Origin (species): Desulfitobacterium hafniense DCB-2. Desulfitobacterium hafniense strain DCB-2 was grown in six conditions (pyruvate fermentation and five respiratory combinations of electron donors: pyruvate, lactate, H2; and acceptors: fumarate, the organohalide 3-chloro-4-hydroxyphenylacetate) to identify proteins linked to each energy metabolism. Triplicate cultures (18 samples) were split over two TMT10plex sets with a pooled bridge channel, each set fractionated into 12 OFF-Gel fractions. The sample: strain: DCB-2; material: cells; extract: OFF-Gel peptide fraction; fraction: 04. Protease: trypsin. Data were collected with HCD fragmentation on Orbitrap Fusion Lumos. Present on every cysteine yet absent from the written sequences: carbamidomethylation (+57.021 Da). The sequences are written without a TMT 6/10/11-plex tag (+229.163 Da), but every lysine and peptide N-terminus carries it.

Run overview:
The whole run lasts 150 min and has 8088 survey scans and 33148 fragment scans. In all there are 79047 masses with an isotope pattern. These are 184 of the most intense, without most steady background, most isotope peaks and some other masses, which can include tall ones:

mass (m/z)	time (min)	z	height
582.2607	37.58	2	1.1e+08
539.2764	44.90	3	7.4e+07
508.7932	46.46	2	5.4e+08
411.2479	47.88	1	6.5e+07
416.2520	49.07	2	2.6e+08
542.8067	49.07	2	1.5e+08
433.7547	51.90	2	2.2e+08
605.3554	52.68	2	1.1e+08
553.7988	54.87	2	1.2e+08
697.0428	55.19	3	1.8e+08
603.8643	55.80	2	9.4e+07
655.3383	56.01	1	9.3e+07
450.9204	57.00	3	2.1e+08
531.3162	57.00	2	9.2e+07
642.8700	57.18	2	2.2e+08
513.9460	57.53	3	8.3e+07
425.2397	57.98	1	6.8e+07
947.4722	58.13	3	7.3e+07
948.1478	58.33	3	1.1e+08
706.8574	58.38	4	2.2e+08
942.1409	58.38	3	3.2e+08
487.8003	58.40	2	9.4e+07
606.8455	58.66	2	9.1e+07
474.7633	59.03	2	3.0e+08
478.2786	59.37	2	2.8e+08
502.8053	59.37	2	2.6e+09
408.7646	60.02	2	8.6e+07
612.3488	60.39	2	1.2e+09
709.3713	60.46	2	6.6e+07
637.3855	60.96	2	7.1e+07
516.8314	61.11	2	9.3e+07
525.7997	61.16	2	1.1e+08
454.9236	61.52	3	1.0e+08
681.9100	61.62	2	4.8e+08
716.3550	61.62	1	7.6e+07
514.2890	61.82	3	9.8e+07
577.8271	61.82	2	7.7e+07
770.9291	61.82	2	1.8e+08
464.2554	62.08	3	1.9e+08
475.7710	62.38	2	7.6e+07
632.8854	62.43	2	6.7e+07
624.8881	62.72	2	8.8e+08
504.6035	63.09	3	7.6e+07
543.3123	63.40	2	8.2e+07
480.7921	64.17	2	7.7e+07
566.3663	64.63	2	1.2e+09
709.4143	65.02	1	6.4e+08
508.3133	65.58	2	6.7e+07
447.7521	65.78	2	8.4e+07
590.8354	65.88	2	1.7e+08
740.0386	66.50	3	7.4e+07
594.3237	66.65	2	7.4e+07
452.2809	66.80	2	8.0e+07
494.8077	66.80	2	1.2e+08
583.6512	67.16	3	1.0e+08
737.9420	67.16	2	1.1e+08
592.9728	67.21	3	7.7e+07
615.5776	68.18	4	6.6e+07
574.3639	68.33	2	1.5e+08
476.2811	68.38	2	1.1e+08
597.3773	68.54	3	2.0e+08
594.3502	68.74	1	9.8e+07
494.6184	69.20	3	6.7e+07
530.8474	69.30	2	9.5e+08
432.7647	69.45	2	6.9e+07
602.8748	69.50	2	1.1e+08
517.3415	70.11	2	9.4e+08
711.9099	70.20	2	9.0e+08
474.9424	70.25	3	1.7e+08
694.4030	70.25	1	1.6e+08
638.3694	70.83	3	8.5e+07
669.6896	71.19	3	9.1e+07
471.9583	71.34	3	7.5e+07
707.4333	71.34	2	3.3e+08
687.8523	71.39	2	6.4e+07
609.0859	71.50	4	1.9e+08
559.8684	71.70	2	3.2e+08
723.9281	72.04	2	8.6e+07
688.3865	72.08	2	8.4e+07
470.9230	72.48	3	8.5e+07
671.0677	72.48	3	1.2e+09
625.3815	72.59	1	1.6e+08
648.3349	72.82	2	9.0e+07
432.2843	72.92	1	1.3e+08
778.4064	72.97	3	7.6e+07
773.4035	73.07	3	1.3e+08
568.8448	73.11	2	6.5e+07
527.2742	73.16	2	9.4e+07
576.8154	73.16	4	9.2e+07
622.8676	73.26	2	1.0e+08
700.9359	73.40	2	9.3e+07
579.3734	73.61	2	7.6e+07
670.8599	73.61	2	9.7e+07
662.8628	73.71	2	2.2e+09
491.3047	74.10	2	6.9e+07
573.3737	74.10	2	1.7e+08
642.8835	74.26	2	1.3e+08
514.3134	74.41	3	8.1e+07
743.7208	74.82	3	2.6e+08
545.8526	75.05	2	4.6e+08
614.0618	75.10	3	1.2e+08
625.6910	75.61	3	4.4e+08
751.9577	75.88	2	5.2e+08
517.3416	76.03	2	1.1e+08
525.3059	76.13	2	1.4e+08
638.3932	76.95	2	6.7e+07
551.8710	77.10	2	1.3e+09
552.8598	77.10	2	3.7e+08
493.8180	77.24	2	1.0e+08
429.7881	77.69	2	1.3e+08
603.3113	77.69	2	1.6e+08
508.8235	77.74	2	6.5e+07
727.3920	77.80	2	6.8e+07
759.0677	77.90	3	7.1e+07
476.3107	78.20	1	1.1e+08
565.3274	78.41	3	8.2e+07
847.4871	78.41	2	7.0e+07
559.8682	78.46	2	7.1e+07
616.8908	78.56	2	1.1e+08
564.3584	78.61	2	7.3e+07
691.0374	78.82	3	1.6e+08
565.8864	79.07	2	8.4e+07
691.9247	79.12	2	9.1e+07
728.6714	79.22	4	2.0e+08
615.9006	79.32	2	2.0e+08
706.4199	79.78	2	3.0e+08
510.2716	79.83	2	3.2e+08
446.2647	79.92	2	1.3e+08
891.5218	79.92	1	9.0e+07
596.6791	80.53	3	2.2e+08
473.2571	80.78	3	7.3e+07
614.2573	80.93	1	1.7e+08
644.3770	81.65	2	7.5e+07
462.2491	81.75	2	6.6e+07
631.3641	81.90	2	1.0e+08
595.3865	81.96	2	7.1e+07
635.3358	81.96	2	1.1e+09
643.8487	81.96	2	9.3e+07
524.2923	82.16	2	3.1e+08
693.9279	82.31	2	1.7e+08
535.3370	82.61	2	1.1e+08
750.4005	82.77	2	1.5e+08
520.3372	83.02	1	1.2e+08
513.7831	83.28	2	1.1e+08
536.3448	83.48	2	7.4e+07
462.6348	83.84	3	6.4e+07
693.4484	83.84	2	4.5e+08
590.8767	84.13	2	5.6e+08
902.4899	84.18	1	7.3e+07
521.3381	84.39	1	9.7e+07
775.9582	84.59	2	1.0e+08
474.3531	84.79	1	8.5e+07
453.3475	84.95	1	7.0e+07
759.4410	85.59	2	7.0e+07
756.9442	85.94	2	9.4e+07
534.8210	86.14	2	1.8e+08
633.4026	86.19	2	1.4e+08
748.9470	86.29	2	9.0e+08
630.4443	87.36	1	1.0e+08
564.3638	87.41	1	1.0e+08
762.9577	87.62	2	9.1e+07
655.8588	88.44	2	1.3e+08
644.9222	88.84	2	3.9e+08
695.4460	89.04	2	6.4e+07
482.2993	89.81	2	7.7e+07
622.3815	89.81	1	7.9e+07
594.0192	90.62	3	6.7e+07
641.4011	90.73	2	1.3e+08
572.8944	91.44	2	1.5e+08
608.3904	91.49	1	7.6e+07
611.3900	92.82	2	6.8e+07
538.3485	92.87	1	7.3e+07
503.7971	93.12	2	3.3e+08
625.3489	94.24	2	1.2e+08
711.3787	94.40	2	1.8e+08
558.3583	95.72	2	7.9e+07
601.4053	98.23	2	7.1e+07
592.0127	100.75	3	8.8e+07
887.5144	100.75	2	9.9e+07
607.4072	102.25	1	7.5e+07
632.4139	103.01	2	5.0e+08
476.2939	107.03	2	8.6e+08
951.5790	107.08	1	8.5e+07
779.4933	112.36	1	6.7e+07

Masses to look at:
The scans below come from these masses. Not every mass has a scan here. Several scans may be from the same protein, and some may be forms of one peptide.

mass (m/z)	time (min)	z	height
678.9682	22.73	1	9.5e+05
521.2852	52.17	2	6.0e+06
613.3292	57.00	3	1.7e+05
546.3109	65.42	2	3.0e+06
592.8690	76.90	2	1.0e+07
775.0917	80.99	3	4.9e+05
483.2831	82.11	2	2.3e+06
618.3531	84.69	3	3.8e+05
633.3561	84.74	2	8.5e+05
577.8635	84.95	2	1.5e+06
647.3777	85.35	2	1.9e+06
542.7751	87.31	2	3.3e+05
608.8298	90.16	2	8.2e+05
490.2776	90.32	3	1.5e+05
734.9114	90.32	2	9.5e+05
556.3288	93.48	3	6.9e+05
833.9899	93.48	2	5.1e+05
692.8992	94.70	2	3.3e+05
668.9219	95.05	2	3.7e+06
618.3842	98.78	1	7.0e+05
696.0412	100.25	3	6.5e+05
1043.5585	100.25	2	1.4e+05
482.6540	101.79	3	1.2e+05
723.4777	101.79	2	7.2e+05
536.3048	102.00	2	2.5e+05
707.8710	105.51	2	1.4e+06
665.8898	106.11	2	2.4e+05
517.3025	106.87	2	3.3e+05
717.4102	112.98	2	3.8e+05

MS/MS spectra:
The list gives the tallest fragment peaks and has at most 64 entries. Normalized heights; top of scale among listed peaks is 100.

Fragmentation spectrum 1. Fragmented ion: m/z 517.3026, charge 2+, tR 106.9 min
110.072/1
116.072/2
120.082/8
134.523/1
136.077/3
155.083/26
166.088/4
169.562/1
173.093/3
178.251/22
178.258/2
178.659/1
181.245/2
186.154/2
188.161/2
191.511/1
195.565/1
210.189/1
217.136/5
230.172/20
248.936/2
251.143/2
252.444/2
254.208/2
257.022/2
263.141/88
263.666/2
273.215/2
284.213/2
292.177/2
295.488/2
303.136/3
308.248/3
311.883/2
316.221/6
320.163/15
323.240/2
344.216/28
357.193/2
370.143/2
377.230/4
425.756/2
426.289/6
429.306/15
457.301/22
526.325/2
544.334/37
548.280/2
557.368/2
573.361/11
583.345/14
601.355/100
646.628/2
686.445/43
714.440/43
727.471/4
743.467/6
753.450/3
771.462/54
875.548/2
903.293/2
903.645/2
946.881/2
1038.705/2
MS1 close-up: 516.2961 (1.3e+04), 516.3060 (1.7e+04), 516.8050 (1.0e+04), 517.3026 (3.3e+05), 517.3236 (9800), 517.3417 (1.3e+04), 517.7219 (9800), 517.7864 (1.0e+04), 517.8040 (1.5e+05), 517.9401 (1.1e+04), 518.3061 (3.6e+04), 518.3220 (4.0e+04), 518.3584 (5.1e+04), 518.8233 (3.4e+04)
Peaks accounted for:
  166.088 y_1
  263.141 y_2
  320.163 y_3
  344.216 b_1
  457.301 b_2
  544.334 b_3
  601.355 b_4
  714.440 b_5
  771.462 b_6
  526.325 b_3-H2O
  583.345 b_4-H2O
  753.450 b_6-H2O
  316.221 a_1
  429.306 a_2
  573.361 a_4
  686.445 a_5
  743.467 a_6
  155.083 GP internal
  120.082 immonium F
  230.172 tag ion
Peptide call: NLSGLGPF (99%)
From: Oligoendopeptidase, M3 family (Dhaf_2943, B8FYP3)

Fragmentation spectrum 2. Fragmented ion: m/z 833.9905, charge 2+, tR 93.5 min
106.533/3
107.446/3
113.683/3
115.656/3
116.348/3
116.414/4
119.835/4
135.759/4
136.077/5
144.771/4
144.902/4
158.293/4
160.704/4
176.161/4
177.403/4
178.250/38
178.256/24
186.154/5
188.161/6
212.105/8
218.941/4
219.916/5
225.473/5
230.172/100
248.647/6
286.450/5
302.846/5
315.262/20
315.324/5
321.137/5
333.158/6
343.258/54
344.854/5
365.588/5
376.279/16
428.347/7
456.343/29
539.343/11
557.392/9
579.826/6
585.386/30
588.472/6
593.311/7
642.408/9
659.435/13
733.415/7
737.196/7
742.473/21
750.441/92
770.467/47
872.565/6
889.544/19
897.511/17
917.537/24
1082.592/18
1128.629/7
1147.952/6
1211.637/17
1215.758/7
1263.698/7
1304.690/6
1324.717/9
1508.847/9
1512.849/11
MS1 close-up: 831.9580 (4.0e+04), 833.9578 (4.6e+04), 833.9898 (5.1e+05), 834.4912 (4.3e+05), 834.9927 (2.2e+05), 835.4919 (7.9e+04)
Peaks accounted for:
  376.279 y_1
  539.343 y_2
  750.441 y_4
  897.511 y_5
  1082.592 y_7
  1211.637 y_8
  1324.717 y_9
  343.258 b_1
  456.343 b_2
  585.386 b_3
  642.408 b_4
  770.467 b_5
  917.537 b_6
  1128.629 b_8
  733.415 y_4-NH3
  315.262 a_1
  428.347 a_2
  557.392 a_3
  742.473 a_5
  889.544 a_6
  212.105 PN internal
  333.158 GQF internal
  136.077 immonium Y
  230.172 tag ion
Peptide call: LIEGQFPNYK (99%)
From: Beta sliding clamp (Dhaf_0002, B8FXW7)

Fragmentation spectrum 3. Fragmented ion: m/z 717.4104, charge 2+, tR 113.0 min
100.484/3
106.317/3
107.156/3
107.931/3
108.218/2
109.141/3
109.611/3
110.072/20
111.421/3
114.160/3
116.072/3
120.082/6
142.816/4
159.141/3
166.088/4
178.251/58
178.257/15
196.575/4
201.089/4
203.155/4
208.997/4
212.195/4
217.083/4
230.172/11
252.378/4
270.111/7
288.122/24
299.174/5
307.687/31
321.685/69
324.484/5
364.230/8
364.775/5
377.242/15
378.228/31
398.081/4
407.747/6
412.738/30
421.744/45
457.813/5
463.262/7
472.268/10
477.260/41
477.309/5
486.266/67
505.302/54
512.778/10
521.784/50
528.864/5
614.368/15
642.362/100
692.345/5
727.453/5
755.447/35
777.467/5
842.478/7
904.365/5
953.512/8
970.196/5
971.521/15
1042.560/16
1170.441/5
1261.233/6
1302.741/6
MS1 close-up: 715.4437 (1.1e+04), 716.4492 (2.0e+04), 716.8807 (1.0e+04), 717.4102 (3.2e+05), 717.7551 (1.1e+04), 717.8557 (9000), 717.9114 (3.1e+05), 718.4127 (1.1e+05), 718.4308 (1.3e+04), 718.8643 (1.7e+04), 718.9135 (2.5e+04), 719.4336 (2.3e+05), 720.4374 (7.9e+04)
Peaks accounted for:
  166.088 y_1
  377.242 b_1
  505.302 b_2
  642.362 b_3
  755.447 b_4
  842.478 b_5
  421.744 b_5++
  971.521 b_6
  486.266 b_6++
  1042.560 b_7
  521.784 b_7++
  412.738 b_5-H2O++
  953.512 b_6-H2O
  477.260 b_6-H2O++
  512.778 b_7-H2O++
  477.309 a_2
  614.368 a_3
  727.453 a_4
  201.089 EA internal
  217.083 SE internal
  270.111 SEA-H2O internal
  288.122 SEA internal
  110.072 immonium H
  120.082 immonium F
  230.172 tag ion
Peptide call: FQHLSEALLF (99%)
From: Oligoendopeptidase, M3 family (Dhaf_2943, B8FYP3)

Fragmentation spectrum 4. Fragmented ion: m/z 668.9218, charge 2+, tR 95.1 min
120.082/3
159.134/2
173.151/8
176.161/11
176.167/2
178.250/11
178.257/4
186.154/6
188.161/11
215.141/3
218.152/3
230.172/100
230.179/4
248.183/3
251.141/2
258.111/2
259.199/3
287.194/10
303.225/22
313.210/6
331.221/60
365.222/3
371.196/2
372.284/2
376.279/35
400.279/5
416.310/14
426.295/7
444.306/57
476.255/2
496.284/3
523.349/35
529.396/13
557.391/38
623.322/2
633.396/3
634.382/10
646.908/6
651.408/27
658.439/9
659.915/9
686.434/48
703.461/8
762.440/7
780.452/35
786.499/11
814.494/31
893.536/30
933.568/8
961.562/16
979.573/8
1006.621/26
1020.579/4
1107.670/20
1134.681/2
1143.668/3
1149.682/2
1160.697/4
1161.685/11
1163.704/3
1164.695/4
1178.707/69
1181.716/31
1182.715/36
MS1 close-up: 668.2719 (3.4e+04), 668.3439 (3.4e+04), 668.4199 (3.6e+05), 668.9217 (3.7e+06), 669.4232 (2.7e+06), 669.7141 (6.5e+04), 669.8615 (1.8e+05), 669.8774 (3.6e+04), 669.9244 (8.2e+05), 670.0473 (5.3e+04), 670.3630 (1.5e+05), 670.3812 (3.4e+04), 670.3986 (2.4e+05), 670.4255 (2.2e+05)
Peaks accounted for:
  376.279 y_1
  523.349 y_2
  651.408 y_3
  780.452 y_4
  893.536 y_5
  1006.621 y_6
  331.221 b_1
  444.306 b_2
  557.391 b_3
  686.434 b_4
  814.494 b_5
  961.562 b_6
  633.396 y_3-H2O
  634.382 y_3-NH3
  762.440 y_4-H2O
  426.295 b_2-H2O
  303.225 a_1
  416.310 a_2
  529.396 a_3
  658.439 a_4
  786.499 a_5
  933.568 a_6
  659.915 parent-H2O++
  258.111 EQ internal
  371.196 LEQ internal
  120.082 immonium F
  230.172 tag ion
Peptide call: TLLEQFK (99%)
From: Oligoendopeptidase, M3 family (Dhaf_2943, B8FYP3)

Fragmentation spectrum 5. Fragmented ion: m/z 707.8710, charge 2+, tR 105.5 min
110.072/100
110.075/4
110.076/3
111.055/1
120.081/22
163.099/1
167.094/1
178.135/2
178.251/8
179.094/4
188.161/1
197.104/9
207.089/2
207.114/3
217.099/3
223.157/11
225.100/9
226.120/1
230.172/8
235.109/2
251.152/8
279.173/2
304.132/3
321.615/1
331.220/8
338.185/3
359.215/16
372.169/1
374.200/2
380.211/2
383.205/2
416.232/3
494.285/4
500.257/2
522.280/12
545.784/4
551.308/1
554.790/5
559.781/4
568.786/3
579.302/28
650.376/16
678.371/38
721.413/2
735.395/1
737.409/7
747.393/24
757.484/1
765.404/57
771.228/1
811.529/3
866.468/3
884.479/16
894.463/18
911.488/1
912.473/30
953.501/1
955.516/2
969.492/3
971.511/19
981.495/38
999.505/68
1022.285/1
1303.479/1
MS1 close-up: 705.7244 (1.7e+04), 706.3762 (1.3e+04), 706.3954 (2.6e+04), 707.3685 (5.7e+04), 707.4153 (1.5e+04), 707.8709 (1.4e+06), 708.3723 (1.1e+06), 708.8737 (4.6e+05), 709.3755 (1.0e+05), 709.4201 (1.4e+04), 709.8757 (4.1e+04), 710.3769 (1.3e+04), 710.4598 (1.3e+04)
Peaks accounted for:
  279.173 y_2
  416.232 y_3
  359.215 b_1
  522.280 b_2
  579.302 b_3
  678.371 b_4
  765.404 b_5
  912.473 b_6
  999.505 b_7
  568.786 b_8++
  747.393 b_5-H2O
  894.463 b_6-H2O
  981.495 b_7-H2O
  559.781 b_8-H2O++
  331.220 a_1
  494.285 a_2
  551.308 a_3
  650.376 a_4
  737.409 a_5
  884.479 a_6
  971.511 a_7
  197.104 SH-CO internal
  207.089 SH-H2O internal
  207.114 SF-CO internal
  217.099 SF-H2O internal
  223.157 HL-CO internal
  225.100 SH internal
  235.109 SF internal
  251.152 HL internal
  338.185 SHL internal
  372.169 FSH internal
  110.072 immonium H
  120.081 immonium F
  230.172 tag ion
Peptide call: EYGVSFSHLF (99%)
From: Radical SAM domain protein (Dhaf_3861, B8FS89)

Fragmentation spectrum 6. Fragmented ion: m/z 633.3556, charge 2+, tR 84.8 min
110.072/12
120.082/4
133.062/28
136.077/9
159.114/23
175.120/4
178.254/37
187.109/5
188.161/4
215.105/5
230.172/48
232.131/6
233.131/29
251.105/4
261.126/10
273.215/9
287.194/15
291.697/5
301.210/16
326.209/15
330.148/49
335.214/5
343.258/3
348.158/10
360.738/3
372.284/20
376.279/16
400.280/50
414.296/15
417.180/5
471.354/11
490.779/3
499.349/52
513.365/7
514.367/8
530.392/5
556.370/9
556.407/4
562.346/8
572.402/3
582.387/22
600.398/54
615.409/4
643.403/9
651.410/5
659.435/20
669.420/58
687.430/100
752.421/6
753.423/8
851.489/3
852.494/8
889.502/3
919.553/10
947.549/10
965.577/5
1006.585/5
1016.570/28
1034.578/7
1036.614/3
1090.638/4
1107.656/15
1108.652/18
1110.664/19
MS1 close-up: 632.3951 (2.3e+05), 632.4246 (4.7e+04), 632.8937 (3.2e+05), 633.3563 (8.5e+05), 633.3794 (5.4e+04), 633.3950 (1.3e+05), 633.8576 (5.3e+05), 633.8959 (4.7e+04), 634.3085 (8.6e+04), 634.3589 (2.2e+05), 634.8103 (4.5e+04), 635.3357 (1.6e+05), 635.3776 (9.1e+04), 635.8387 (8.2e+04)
Peaks accounted for:
  133.062 y_1
  232.131 y_2
  287.194 b_1
  400.280 b_2
  499.349 b_3
  600.398 b_4
  687.430 b_5
  947.549 b_7
  1034.578 b_8
  215.105 y_2-NH3
  582.387 b_4-H2O
  669.420 b_5-H2O
  1016.570 b_8-H2O
  372.284 a_2
  471.354 a_3
  572.402 a_4
  659.435 a_5
  919.553 a_7
  1006.585 a_8
  159.114 SV-CO internal
  187.109 SV internal
  233.131 PY-CO internal
  251.105 YS internal
  261.126 PY internal
  330.148 SPY-H2O internal
  348.158 SPY internal
  136.077 immonium Y
  230.172 tag ion
Peptide call: GIVTSPYSVN (99%)
From: Methylthioribose-1-phosphate isomerase (mtnA, B8FRM1)

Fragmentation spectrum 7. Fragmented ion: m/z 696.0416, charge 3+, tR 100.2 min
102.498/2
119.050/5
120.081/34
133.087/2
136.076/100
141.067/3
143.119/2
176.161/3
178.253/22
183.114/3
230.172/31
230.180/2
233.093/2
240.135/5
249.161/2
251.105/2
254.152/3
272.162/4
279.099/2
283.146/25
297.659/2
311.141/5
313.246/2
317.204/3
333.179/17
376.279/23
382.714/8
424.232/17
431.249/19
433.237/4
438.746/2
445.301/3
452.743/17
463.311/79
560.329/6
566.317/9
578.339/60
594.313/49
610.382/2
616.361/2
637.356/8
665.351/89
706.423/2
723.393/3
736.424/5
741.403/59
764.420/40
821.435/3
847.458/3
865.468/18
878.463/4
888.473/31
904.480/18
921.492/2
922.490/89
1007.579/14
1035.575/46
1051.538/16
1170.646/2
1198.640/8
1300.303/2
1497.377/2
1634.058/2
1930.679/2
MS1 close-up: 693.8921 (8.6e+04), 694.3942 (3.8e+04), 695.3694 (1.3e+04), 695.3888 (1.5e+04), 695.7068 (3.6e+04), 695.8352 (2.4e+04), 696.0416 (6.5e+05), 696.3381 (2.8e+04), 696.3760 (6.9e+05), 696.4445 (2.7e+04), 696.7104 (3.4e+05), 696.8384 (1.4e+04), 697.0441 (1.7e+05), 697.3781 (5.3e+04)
Peaks accounted for:
  376.279 y_1
  463.311 y_2
  578.339 y_3
  741.403 y_4
  888.473 y_5
  1051.538 y_6
  317.204 b_1
  431.249 b_2
  594.313 b_3
  665.351 b_4
  764.420 b_5
  865.468 b_6
  922.490 b_7
  1035.575 b_8
  1198.640 b_9
  445.301 y_2-H2O
  560.329 y_3-H2O
  723.393 y_4-H2O
  847.458 b_6-H2O
  904.480 b_7-H2O
  566.317 a_3
  637.356 a_4
  736.424 a_5
  1007.579 a_8
  1170.646 a_9
  251.105 YD-CO internal
  254.152 AVT-H2O internal
  272.162 AVT internal
  279.099 YD internal
  283.146 YF-CO internal
  311.141 YF internal
  120.081 immonium F
  136.076 immonium Y
  230.172 tag ion
Peptide call: SNYAVTGLYFYDSK (99%)
From: Glucose-1-phosphate thymidylyltransferase (Dhaf_4472, B8FWH6)

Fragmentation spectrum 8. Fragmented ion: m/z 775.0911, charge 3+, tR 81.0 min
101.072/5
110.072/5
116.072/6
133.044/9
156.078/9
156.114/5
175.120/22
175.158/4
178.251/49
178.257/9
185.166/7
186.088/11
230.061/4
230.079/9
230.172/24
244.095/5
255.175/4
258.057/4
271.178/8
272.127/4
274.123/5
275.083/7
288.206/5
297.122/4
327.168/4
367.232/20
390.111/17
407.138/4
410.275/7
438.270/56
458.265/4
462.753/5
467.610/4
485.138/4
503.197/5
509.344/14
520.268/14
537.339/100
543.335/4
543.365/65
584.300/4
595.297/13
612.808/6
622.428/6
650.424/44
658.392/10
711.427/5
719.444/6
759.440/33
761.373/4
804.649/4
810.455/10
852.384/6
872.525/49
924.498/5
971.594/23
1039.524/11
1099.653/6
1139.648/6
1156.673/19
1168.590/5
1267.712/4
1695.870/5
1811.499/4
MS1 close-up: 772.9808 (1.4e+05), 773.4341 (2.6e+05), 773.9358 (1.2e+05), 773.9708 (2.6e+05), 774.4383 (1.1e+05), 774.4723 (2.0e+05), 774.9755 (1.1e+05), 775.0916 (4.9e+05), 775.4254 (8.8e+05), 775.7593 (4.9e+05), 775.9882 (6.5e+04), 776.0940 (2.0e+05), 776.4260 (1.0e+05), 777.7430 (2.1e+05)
Peaks accounted for:
  175.120 y_1
  288.206 y_2
  543.365 y_5
  658.392 y_6
  759.440 y_7
  872.525 y_8
  971.594 y_9
  1099.653 y_10
  1156.673 y_11
  367.232 b_1
  438.270 b_2
  537.339 b_3
  650.424 b_4
  810.455 b_5
  924.498 b_6
  462.753 b_6++
  1039.524 b_7
  520.268 b_7++
  584.300 b_8++
  612.808 b_9++
  271.178 y_2-NH3
  1139.648 y_11-NH3
  1267.712 y_12-NH3
  410.275 a_2
  509.344 a_3
  622.428 a_4
  186.088 QG internal
  230.079 ND internal
  244.095 DQ internal
  272.127 DGV internal
  274.123 IC internal
  275.083 CN internal
  390.111 CND internal
  503.197 ICND internal
  101.072 immonium Q
  110.072 immonium H
  133.044 immonium C(cam)
  230.172 tag ion
Peptide call: HAVICNDQGQVLTDGVVIR (99%)
From: Glycine cleavage T protein (Aminomethyl transferase) (Dhaf_0320, B8G0W8)

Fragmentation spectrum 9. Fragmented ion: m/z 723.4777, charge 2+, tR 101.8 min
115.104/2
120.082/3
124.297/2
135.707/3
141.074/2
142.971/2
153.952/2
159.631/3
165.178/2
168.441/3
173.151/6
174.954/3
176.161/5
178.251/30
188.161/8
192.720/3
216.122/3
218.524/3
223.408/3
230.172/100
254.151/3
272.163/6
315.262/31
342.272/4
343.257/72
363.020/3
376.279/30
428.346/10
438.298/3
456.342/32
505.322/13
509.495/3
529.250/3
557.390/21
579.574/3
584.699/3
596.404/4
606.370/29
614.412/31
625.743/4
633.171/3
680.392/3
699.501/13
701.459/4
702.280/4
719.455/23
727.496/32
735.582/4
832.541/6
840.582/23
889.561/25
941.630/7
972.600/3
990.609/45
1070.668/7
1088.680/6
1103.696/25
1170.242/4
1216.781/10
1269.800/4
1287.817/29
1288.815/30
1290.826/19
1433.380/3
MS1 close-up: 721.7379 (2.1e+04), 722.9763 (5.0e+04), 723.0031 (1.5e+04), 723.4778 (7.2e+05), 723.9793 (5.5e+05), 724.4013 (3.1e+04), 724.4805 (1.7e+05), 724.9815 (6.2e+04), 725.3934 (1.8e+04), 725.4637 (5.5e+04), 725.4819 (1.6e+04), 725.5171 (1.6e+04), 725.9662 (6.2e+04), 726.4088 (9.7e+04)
Peaks accounted for:
  376.279 y_1
  505.322 y_2
  606.370 y_3
  719.455 y_4
  832.541 y_5
  889.561 y_6
  990.609 y_7
  1103.696 y_8
  343.257 b_1
  456.342 b_2
  557.390 b_3
  614.412 b_4
  727.496 b_5
  840.582 b_6
  941.630 b_7
  1070.668 b_8
  972.600 y_7-H2O
  596.404 b_4-H2O
  315.262 a_1
  428.346 a_2
  699.501 a_5
  254.151 ITG-H2O internal
  272.163 ITG internal
  230.172 tag ion
Peptide call: LITGIITEK (99%)
From: Methylthioribose-1-phosphate isomerase (mtnA, B8FRM1)

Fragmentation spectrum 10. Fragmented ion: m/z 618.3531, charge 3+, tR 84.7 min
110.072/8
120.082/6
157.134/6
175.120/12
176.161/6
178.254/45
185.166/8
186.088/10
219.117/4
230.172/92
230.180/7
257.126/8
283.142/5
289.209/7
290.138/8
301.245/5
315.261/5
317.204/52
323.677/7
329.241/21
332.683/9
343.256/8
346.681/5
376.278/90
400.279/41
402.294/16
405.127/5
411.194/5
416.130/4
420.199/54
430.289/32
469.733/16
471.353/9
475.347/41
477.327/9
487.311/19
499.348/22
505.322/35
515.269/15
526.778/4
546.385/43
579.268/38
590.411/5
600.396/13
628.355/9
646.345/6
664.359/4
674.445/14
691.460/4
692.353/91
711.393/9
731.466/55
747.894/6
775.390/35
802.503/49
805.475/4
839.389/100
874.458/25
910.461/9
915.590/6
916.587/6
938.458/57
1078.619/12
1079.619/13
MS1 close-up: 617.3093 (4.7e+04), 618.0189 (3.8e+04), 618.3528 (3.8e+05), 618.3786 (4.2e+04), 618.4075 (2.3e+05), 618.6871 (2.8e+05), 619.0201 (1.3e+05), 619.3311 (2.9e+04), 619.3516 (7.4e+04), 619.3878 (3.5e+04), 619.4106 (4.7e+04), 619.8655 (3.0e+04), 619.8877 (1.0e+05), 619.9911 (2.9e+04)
Peaks accounted for:
  376.278 y_1
  475.347 y_2
  546.385 y_3
  674.445 y_5
  731.466 y_6
  802.503 y_7
  915.590 y_8
  579.268 b_3
  692.353 b_4
  839.389 b_5
  938.458 b_6
  600.396 y_4-NH3
  515.269 b_3-CH4SO
  628.355 b_4-CH4SO
  775.390 b_5-CH4SO
  874.458 b_6-CH4SO
  664.359 a_4
  910.461 a_6
  186.088 AGG internal
  257.126 AGGA internal
  230.172 tag ion
  916.587 y_8 M+1
Peptide call: M(ox)SDIM(ox)VIAGGAAVK (99%)
From: Cobalamin B12-binding domain protein (Dhaf_0195, B8FZI0)

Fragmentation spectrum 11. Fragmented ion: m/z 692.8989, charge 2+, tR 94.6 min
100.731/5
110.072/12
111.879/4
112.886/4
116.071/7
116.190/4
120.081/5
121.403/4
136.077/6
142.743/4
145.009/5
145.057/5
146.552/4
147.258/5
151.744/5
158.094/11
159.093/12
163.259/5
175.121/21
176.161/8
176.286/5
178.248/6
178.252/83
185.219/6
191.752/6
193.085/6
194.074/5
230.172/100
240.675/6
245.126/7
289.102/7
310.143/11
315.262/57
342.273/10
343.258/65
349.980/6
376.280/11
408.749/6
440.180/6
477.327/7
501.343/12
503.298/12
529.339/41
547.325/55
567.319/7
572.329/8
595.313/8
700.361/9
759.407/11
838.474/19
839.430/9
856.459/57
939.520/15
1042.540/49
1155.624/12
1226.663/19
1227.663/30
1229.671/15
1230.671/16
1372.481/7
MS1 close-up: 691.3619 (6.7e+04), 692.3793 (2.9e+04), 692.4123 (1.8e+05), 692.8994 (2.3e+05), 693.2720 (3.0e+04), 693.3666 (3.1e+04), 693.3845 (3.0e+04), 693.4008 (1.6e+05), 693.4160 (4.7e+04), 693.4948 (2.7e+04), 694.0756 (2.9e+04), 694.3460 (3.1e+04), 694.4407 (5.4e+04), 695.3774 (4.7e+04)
Peaks accounted for:
  175.121 y_1
  547.325 y_5
  759.407 y_7
  856.459 y_8
  1042.540 y_9
  343.258 b_1
  529.339 b_2
  838.474 b_5
  939.520 b_6
  158.094 y_1-NH3
  245.126 y_2-NH3
  839.430 y_8-NH3
  315.262 a_1
  501.343 a_2
  310.143 PPD internal
  595.313 PPDTLA internal
  159.093 immonium W
  230.172 tag ion
Peptide call: IWPPDTLASR (99%)
From: TRAP dicarboxylate transporter-DctP subunit (Dhaf_1241, B8G183)

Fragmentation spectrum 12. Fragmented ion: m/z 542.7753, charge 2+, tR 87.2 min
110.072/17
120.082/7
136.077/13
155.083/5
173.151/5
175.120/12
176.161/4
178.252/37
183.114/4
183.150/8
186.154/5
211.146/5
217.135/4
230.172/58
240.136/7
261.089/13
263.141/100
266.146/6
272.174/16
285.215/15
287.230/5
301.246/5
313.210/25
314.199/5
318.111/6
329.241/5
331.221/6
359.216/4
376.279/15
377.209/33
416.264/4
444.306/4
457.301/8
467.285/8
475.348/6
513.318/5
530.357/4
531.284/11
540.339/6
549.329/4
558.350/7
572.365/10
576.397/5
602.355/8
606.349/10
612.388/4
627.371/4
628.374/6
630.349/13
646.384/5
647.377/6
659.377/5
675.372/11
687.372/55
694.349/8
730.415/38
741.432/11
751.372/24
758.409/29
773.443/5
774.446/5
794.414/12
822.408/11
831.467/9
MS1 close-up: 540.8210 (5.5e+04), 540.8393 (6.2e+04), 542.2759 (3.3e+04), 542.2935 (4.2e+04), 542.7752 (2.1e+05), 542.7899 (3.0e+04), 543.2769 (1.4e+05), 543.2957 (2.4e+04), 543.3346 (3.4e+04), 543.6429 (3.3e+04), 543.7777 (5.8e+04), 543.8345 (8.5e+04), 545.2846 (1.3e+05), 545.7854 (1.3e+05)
Peaks accounted for: no assignments
Peptide call: unassigned

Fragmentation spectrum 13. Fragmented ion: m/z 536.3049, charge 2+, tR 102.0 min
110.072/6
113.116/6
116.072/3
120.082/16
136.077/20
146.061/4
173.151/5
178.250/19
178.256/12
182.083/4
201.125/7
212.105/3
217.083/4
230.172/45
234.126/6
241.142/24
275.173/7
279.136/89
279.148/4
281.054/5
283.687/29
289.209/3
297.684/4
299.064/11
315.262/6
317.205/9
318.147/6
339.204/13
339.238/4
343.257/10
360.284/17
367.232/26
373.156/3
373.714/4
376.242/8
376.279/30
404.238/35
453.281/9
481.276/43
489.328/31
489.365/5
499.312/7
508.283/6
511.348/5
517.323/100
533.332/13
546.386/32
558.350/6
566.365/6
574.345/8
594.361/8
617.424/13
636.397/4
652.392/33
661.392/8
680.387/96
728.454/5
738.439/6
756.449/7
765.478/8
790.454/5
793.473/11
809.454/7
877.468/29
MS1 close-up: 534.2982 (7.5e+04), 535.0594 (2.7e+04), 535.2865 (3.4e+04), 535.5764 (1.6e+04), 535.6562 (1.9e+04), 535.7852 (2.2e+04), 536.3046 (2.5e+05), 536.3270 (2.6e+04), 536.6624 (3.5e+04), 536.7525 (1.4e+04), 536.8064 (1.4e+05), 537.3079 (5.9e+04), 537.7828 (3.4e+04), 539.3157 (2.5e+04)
Peaks accounted for:
  182.083 y_1
  279.136 y_2
  317.205 b_1
  404.238 b_2
  517.323 b_3
  680.387 b_4
  793.473 b_5
  499.312 b_3-H2O
  289.209 a_1
  376.242 a_2
  489.328 a_3
  652.392 a_4
  765.478 a_5
  201.125 SL internal
  136.077 immonium Y
  230.172 tag ion
Peptide call: SSLYIPY (95%)
From: Macrolide export ATP-binding/permease protein MacB (Dhaf_1552, B8FP77)

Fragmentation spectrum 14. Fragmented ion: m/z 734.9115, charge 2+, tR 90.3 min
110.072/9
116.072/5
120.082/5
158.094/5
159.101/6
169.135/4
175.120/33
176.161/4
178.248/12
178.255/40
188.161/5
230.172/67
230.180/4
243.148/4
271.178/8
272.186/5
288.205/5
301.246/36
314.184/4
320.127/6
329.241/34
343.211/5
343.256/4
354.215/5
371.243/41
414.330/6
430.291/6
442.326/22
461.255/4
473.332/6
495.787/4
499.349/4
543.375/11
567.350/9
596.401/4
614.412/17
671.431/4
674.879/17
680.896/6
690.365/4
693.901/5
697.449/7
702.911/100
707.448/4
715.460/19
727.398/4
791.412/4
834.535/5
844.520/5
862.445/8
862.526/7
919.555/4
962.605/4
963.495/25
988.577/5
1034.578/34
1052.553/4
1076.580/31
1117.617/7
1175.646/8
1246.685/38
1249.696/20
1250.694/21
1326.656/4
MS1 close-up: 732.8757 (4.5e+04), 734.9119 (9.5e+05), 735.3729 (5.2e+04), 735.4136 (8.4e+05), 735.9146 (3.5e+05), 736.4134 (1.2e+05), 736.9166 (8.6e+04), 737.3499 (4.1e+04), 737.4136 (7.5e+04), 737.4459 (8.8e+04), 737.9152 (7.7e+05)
Peaks accounted for:
  175.120 y_1
  288.205 y_2
  329.241 b_1
  442.326 b_2
  543.375 b_3
  614.412 b_4
  715.460 b_5
  862.526 b_6
  919.555 b_7
  1034.578 b_8
  158.094 y_1-NH3
  271.178 y_2-NH3
  371.243 y_3-CH4SO
  690.365 y_6-CH4SO
  791.412 y_7-CH4SO
  862.445 y_8-CH4SO
  963.495 y_9-CH4SO
  1076.580 y_10-CH4SO
  596.401 b_4-H2O
  697.449 b_5-H2O
  844.520 b_6-H2O
  1117.617 b_9-CH4SO
  301.246 a_1
  414.330 a_2
  834.535 a_6
  702.911 parent-CH4SO++
  320.127 FGD internal
  120.082 immonium F
  230.172 tag ion
Peptide call: VITATFGDM(ox)IR (99%)
From: Hydrogenase expression/formation protein HypD (Dhaf_3634, B8FQW4)

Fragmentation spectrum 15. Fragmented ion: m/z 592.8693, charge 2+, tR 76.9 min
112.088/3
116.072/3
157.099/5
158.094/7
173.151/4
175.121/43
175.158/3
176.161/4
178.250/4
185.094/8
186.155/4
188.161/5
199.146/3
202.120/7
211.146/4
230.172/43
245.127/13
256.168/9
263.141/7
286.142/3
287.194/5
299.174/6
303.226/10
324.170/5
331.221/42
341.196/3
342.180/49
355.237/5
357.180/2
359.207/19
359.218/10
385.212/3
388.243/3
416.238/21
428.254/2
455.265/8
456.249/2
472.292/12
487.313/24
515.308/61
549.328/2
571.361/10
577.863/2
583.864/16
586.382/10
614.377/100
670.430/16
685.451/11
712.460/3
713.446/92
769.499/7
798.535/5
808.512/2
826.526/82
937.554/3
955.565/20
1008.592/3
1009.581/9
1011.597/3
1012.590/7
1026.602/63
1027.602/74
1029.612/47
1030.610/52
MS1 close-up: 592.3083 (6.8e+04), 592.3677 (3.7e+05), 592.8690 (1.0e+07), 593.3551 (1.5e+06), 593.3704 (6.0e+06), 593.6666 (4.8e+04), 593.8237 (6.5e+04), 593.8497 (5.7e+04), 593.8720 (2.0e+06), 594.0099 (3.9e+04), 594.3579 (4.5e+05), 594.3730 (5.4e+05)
Peaks accounted for:
  175.121 y_1
  359.207 y_3
  472.292 y_4
  571.361 y_5
  670.430 y_6
  769.499 y_7
  359.218 b_1
  416.238 b_2
  515.308 b_3
  614.377 b_4
  713.446 b_5
  826.526 b_6
  158.094 y_1-NH3
  245.127 y_2-NH3
  341.196 y_3-H2O
  342.180 y_3-NH3
  455.265 y_4-NH3
  331.221 a_1
  388.243 a_2
  487.313 a_3
  586.382 a_4
  685.451 a_5
  798.535 a_6
  583.864 parent-H2O++
  157.099 GV internal
  185.094 PS internal
  199.146 VV internal
  211.146 LP internal
  256.168 GVV internal
  355.237 GVVV internal
  112.088 immonium R-NH3
  230.172 tag ion
Peptide call: EGVVVLPSR (99%)
From: Beta sliding clamp (Dhaf_0002, B8FXW7)

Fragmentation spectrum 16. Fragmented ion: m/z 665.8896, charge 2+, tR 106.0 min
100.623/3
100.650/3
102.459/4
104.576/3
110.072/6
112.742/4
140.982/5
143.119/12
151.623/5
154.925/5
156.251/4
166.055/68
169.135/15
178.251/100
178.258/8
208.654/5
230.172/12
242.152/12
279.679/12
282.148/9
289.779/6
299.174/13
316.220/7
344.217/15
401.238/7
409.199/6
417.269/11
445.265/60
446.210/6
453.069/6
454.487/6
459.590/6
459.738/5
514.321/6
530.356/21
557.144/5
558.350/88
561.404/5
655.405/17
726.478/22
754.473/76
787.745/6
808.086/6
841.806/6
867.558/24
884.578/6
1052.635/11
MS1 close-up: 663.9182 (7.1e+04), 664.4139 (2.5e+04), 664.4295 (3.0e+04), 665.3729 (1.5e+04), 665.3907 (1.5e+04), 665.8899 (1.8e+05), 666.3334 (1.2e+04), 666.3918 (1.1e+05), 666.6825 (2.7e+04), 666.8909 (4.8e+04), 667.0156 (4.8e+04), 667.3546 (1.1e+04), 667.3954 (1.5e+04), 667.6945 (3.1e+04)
Peaks accounted for:
  166.055 y_1
  344.217 b_1
  445.265 b_2
  558.350 b_3
  655.405 b_4
  754.473 b_5
  867.558 b_6
  1052.635 b_8
  446.210 y_4-H2O
  316.220 a_1
  417.269 a_2
  530.356 a_3
  726.478 a_5
  242.152 LQ internal
  299.174 LQG internal
  230.172 tag ion
Peptide call: NTLPVLQGIM(ox) (99%)
From: Beta sliding clamp (Dhaf_0002, B8FXW7)

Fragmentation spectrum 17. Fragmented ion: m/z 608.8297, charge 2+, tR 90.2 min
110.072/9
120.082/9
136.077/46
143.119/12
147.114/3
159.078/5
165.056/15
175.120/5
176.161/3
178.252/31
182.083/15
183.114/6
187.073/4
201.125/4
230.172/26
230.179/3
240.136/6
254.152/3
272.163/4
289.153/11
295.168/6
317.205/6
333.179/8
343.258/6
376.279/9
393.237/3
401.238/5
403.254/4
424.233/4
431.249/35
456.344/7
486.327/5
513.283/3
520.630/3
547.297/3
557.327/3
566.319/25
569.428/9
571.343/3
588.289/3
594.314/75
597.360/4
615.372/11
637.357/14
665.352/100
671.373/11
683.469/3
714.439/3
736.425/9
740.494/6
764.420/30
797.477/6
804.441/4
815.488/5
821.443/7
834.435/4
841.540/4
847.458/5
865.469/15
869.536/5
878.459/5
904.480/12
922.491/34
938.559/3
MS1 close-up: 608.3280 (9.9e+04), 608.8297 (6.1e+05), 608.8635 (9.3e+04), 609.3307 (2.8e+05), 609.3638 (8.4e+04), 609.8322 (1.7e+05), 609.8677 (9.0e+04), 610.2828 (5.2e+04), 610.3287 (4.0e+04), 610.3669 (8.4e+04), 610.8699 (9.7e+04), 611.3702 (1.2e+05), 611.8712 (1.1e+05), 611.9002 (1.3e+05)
Relative to scan 7, the neutral mass is about 869.46 Da lighter. Recurring here: that scan's b_1, b_2, b_3, b_4, b_5, b_6 and b_7. Shifted by that mass: that scan's y_6 to 182.083 (y_1 here).
Peaks accounted for:
  182.083 y_1
  295.168 y_2
  317.205 b_1
  431.249 b_2
  594.314 b_3
  665.352 b_4
  764.420 b_5
  865.469 b_6
  922.491 b_7
  847.458 b_6-H2O
  904.480 b_7-H2O
  403.254 a_2
  566.319 a_3
  637.357 a_4
  736.425 a_5
  159.078 TG internal
  183.114 VT-H2O internal
  201.125 VT internal
  254.152 AVT-H2O internal
  272.163 AVT internal
  136.077 immonium Y
  230.172 tag ion
Peptide call: SNYAVTGLY (99%)
From: Glucose-1-phosphate thymidylyltransferase (Dhaf_4472, B8FWH6)

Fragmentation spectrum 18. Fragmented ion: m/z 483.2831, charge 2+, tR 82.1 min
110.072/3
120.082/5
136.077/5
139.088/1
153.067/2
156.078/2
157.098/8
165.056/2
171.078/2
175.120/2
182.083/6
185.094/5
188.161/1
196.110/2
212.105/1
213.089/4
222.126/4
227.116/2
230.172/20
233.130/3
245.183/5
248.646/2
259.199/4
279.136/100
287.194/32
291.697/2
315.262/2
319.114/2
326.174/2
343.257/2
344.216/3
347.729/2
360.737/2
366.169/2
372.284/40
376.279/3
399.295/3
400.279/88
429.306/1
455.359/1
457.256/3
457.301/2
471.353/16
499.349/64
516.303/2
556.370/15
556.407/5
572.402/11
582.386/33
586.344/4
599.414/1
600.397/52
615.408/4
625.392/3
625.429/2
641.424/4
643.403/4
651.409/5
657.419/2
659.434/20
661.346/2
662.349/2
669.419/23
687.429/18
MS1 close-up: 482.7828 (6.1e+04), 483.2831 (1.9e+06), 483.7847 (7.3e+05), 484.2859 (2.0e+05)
Relative to scan 6, this peptide measures about 300.14 Da lighter. Shared peaks include that scan's b_1, b_2, b_3, b_4 and b_5.
Peaks accounted for:
  182.083 y_1
  279.136 y_2
  366.169 y_3
  287.194 b_1
  400.279 b_2
  499.349 b_3
  600.397 b_4
  687.429 b_5
  582.386 b_4-H2O
  669.419 b_5-H2O
  259.199 a_1
  372.284 a_2
  471.353 a_3
  572.402 a_4
  659.434 a_5
  157.098 SP-CO internal
  185.094 SP internal
  136.077 immonium Y
  230.172 tag ion
Peptide call: GIVTSPY (98%)
From: Methylthioribose-1-phosphate isomerase (mtnA, B8FRM1)

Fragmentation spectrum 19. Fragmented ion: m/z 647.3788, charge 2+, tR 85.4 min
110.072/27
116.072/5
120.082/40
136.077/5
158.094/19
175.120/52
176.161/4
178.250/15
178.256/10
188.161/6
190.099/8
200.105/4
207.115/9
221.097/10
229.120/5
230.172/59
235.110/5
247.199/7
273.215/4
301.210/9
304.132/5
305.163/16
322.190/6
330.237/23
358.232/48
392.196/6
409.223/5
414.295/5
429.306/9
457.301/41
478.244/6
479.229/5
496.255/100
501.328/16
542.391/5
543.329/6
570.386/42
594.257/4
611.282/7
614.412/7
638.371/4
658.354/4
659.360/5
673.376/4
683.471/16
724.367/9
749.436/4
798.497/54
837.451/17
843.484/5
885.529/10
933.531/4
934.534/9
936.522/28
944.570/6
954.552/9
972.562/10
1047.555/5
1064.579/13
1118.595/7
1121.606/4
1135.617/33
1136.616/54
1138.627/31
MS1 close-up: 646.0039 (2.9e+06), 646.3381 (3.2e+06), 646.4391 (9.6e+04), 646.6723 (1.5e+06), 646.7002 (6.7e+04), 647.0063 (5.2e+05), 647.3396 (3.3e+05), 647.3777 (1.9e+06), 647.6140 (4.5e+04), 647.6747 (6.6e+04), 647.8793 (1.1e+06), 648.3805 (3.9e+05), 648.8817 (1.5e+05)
Peaks accounted for:
  175.120 y_1
  322.190 y_2
  409.223 y_3
  496.255 y_4
  611.282 y_5
  724.367 y_6
  837.451 y_7
  936.522 y_8
  358.232 b_1
  457.301 b_2
  570.386 b_3
  683.471 b_4
  798.497 b_5
  885.529 b_6
  972.562 b_7
  158.094 y_1-NH3
  305.163 y_2-NH3
  392.196 y_3-NH3
  478.244 y_4-H2O
  479.229 y_4-NH3
  594.257 y_5-NH3
  954.552 b_7-H2O
  330.237 a_1
  429.306 a_2
  542.391 a_3
  944.570 a_7
  638.371 parent-H2O++
  207.115 SF-CO internal
  229.120 LD internal
  235.110 SF internal
  120.082 immonium F
  230.172 tag ion
Peptide call: QVLLDSSFR (99%)
From: Oligoendopeptidase, M3 family (Dhaf_2943, B8FYP3)

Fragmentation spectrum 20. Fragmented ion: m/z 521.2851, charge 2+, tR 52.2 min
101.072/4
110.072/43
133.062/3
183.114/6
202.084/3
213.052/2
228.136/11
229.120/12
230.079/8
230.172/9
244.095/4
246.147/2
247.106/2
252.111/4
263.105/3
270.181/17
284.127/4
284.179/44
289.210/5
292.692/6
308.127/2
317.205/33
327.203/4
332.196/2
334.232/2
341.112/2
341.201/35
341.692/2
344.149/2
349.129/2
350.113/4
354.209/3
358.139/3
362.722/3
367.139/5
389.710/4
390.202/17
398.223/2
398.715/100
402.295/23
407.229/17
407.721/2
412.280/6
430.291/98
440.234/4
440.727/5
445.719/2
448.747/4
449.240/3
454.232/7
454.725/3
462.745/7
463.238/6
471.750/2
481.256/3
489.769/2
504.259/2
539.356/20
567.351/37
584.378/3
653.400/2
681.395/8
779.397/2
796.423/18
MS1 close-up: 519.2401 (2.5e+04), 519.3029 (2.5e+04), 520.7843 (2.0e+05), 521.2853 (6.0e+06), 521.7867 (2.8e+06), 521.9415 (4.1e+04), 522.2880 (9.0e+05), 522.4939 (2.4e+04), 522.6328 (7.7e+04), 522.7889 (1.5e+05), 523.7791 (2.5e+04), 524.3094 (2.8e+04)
Peaks accounted for:
  246.147 y_2
  317.205 b_1
  430.291 b_2
  567.351 b_3
  681.395 b_4
  341.201 b_4++
  796.423 b_5
  398.715 b_5++
  462.745 b_6++
  228.136 y_2-H2O
  229.120 y_2-NH3
  344.149 y_3-NH3
  412.280 b_2-H2O
  332.196 b_4-H2O++
  779.397 b_5-NH3
  389.710 b_5-H2O++
  390.202 b_5-NH3++
  454.232 b_6-NH3++
  289.210 a_1
  402.295 a_2
  539.356 a_3
  653.400 a_4
  202.084 ND-CO internal
  230.079 ND internal
  244.095 DQ internal
  252.111 HN internal
  358.139 NDQ internal
  367.139 HND internal
  101.072 immonium Q
  110.072 immonium H
  230.172 tag ion
Peptide call: SLHNDQV (95%)
From: Antitoxin (Dhaf_3875, B8FSA3)

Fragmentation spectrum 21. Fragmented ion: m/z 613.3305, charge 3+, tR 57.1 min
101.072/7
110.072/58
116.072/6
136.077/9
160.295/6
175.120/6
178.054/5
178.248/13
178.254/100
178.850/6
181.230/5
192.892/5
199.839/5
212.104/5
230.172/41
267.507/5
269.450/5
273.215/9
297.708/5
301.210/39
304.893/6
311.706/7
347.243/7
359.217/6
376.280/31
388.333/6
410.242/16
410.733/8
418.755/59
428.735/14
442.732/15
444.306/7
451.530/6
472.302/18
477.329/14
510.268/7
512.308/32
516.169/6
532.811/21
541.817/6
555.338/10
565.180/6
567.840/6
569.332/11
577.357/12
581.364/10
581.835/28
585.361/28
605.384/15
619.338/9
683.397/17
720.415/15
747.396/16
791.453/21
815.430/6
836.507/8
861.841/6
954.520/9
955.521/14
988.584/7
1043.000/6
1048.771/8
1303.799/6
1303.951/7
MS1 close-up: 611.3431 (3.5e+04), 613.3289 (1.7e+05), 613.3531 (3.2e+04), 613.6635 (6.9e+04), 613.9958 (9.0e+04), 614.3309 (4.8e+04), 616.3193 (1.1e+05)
Peaks accounted for:
  376.280 y_1
  477.329 y_2
  605.384 y_3
  720.415 y_4
  791.453 y_5
  954.520 y_6
  359.217 b_1
  472.302 b_2
  619.338 b_3
  747.396 b_4
  442.732 b_5++
  555.338 b_3-CH4SO
  683.397 b_4-CH4SO
  444.306 a_2
  101.072 immonium Q
  110.072 immonium H
  136.077 immonium Y
  230.172 tag ion
Peptide call: EIM(ox)QHYADQTK (99%)
From: histidine kinase (Dhaf_3980, B8FSX7)

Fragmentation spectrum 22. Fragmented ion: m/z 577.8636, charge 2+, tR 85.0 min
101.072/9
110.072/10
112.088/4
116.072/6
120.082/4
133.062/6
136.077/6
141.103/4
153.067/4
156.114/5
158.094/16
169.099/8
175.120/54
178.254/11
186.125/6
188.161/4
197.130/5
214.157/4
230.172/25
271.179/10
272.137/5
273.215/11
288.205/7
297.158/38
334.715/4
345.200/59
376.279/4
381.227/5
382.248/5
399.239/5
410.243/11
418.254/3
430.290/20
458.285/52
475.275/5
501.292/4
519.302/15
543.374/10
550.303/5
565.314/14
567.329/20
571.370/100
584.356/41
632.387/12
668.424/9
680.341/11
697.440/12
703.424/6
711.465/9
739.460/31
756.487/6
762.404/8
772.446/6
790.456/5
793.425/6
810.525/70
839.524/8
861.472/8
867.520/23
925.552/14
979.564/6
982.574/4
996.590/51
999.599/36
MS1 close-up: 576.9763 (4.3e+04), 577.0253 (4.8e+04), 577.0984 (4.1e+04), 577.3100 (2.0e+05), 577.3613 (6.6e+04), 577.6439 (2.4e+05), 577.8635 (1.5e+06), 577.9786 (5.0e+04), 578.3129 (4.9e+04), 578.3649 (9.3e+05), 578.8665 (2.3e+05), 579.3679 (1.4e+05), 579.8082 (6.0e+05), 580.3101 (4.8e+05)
Peaks accounted for:
  175.120 y_1
  288.205 y_2
  584.356 y_5
  697.440 y_6
  810.525 y_7
  345.200 b_1
  458.285 b_2
  571.370 b_3
  668.424 b_4
  739.460 b_5
  867.520 b_6
  158.094 y_1-NH3
  271.179 y_2-NH3
  399.239 y_3-NH3
  567.329 y_5-NH3
  430.290 a_2
  543.374 a_3
  711.465 a_5
  839.524 a_6
  141.103 PA-CO internal
  169.099 PA internal
  297.158 PAQ internal
  410.243 LPAQ internal
  101.072 immonium Q
  112.088 immonium R-NH3
  230.172 tag ion
Peptide call: DLLPAQIR (99%)
From: Hydrogenase expression/formation protein HypD (Dhaf_3634, B8FQW4)

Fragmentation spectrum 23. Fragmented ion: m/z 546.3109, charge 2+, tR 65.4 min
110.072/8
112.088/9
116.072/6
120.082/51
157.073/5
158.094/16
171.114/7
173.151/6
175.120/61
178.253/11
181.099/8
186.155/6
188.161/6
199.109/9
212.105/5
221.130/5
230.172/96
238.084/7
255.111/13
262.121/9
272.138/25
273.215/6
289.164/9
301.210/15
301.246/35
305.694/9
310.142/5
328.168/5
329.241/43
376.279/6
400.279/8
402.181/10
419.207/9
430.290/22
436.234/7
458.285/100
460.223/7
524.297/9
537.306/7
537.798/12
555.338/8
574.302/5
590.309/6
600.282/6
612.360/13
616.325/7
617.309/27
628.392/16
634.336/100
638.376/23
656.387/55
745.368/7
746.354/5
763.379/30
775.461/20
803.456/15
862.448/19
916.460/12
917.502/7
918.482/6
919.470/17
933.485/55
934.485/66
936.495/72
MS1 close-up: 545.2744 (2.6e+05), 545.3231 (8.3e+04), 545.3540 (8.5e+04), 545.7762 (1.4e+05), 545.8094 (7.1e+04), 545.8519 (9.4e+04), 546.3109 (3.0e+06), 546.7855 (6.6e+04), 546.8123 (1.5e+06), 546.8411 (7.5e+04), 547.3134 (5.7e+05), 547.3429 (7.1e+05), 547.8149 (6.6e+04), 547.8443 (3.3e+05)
Peaks accounted for:
  175.120 y_1
  289.164 y_2
  436.234 y_3
  634.336 y_5
  763.379 y_6
  329.241 b_1
  458.285 b_2
  555.338 b_3
  656.387 b_4
  803.456 b_5
  917.502 b_6
  158.094 y_1-NH3
  272.138 y_2-NH3
  419.207 y_3-NH3
  616.325 y_5-H2O
  617.309 y_5-NH3
  745.368 y_6-H2O
  746.354 y_6-NH3
  638.376 b_4-H2O
  301.246 a_1
  430.290 a_2
  628.392 a_4
  775.461 a_5
  537.306 parent-H2O++
  537.798 parent-NH3++
  171.114 PT-CO internal
  181.099 PT-H2O internal
  199.109 PT internal
  262.121 FN internal
  460.223 PTFN internal
  112.088 immonium R-NH3
  120.082 immonium F
  230.172 tag ion
Peptide call: VEPTFNR (99%)
From: 4Fe-4S ferredoxin, iron-sulfur binding (Dhaf_0257, B8G0Q6)

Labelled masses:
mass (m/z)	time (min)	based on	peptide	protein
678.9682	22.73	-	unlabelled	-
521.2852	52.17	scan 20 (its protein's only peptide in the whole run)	SLHNDQV	Antitoxin (B8FSA3) (rests on one peptide)
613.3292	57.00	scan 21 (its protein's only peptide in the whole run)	EIM(ox)QHYADQTK	histidine kinase (B8FSX7) (rests on one peptide)
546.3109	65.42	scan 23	VEPTFNR	4Fe-4S ferredoxin, iron-sulfur binding (B8G0Q6)
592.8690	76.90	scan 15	EGVVVLPSR	Beta sliding clamp (B8FXW7)
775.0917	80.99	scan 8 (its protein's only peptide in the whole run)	HAVICNDQGQVLTDGVVIR	Glycine cleavage T protein (Aminomethyl transferase) (B8G0W8) (rests on one peptide)
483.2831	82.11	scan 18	GIVTSPY	mtnA
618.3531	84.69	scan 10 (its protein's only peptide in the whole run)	M(ox)SDIM(ox)VIAGGAAVK	Cobalamin B12-binding domain protein (B8FZI0) (rests on one peptide)
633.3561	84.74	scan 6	GIVTSPYSVN	mtnA
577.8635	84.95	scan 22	DLLPAQIR	Hydrogenase expression/formation protein HypD (B8FQW4)
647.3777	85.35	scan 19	QVLLDSSFR	Oligoendopeptidase, M3 family (B8FYP3)
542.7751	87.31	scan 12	unlabelled	-
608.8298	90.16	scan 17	SNYAVTGLY	Glucose-1-phosphate thymidylyltransferase (B8FWH6)
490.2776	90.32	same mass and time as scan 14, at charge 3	VITATFGDM(ox)IR	Hydrogenase expression/formation protein HypD (B8FQW4)
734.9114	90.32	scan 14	VITATFGDM(ox)IR	Hydrogenase expression/formation protein HypD (B8FQW4)
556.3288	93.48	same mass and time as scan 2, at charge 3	LIEGQFPNYK	Beta sliding clamp (B8FXW7)
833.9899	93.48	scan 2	LIEGQFPNYK	Beta sliding clamp (B8FXW7)
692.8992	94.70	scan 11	IWPPDTLASR	TRAP dicarboxylate transporter-DctP subunit (B8G183)
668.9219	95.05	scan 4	TLLEQFK	Oligoendopeptidase, M3 family (B8FYP3)
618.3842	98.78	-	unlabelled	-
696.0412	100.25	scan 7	SNYAVTGLYFYDSK	Glucose-1-phosphate thymidylyltransferase (B8FWH6)
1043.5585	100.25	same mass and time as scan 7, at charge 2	SNYAVTGLYFYDSK	Glucose-1-phosphate thymidylyltransferase (B8FWH6)
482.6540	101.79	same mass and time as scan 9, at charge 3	LITGIITEK	mtnA
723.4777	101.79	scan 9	LITGIITEK	mtnA
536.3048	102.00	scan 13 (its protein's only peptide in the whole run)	SSLYIPY	Macrolide export ATP-binding/permease protein MacB (B8FP77) (rests on one peptide)
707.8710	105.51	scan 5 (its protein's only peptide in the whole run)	EYGVSFSHLF	Radical SAM domain protein (B8FS89) (rests on one peptide)
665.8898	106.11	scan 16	NTLPVLQGIM(ox)	Beta sliding clamp (B8FXW7)
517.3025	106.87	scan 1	NLSGLGPF	Oligoendopeptidase, M3 family (B8FYP3)
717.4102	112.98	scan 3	FQHLSEALLF	Oligoendopeptidase, M3 family (B8FYP3)

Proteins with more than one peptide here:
- Scans 1, 3, 4 and 19: 4 peptides of Oligoendopeptidase, M3 family (Dhaf_2943, B8FYP3). These scans cover residues 22-28, 93-101, 158-165 and 411-420 of its 564 residues.
- Scans 2, 15 and 16: 3 peptides of Beta sliding clamp (Dhaf_0002, B8FXW7). These scans cover residues 25-34, 64-72 and 235-244 of its 367 residues.
- Scans 6, 9 and 18: 3 peptides of Methylthioribose-1-phosphate isomerase (mtnA, B8FRM1). These scans cover residues 319-337 of its 345 residues.
- Scans 7 and 17: 2 peptides of Glucose-1-phosphate thymidylyltransferase (Dhaf_4472, B8FWH6). These scans cover residues 166-179 of its 292 residues.
- Scans 14 and 22: 2 peptides of Hydrogenase expression/formation protein HypD (Dhaf_3634, B8FQW4). These scans cover residues 51-58 and 87-97 of its 367 residues.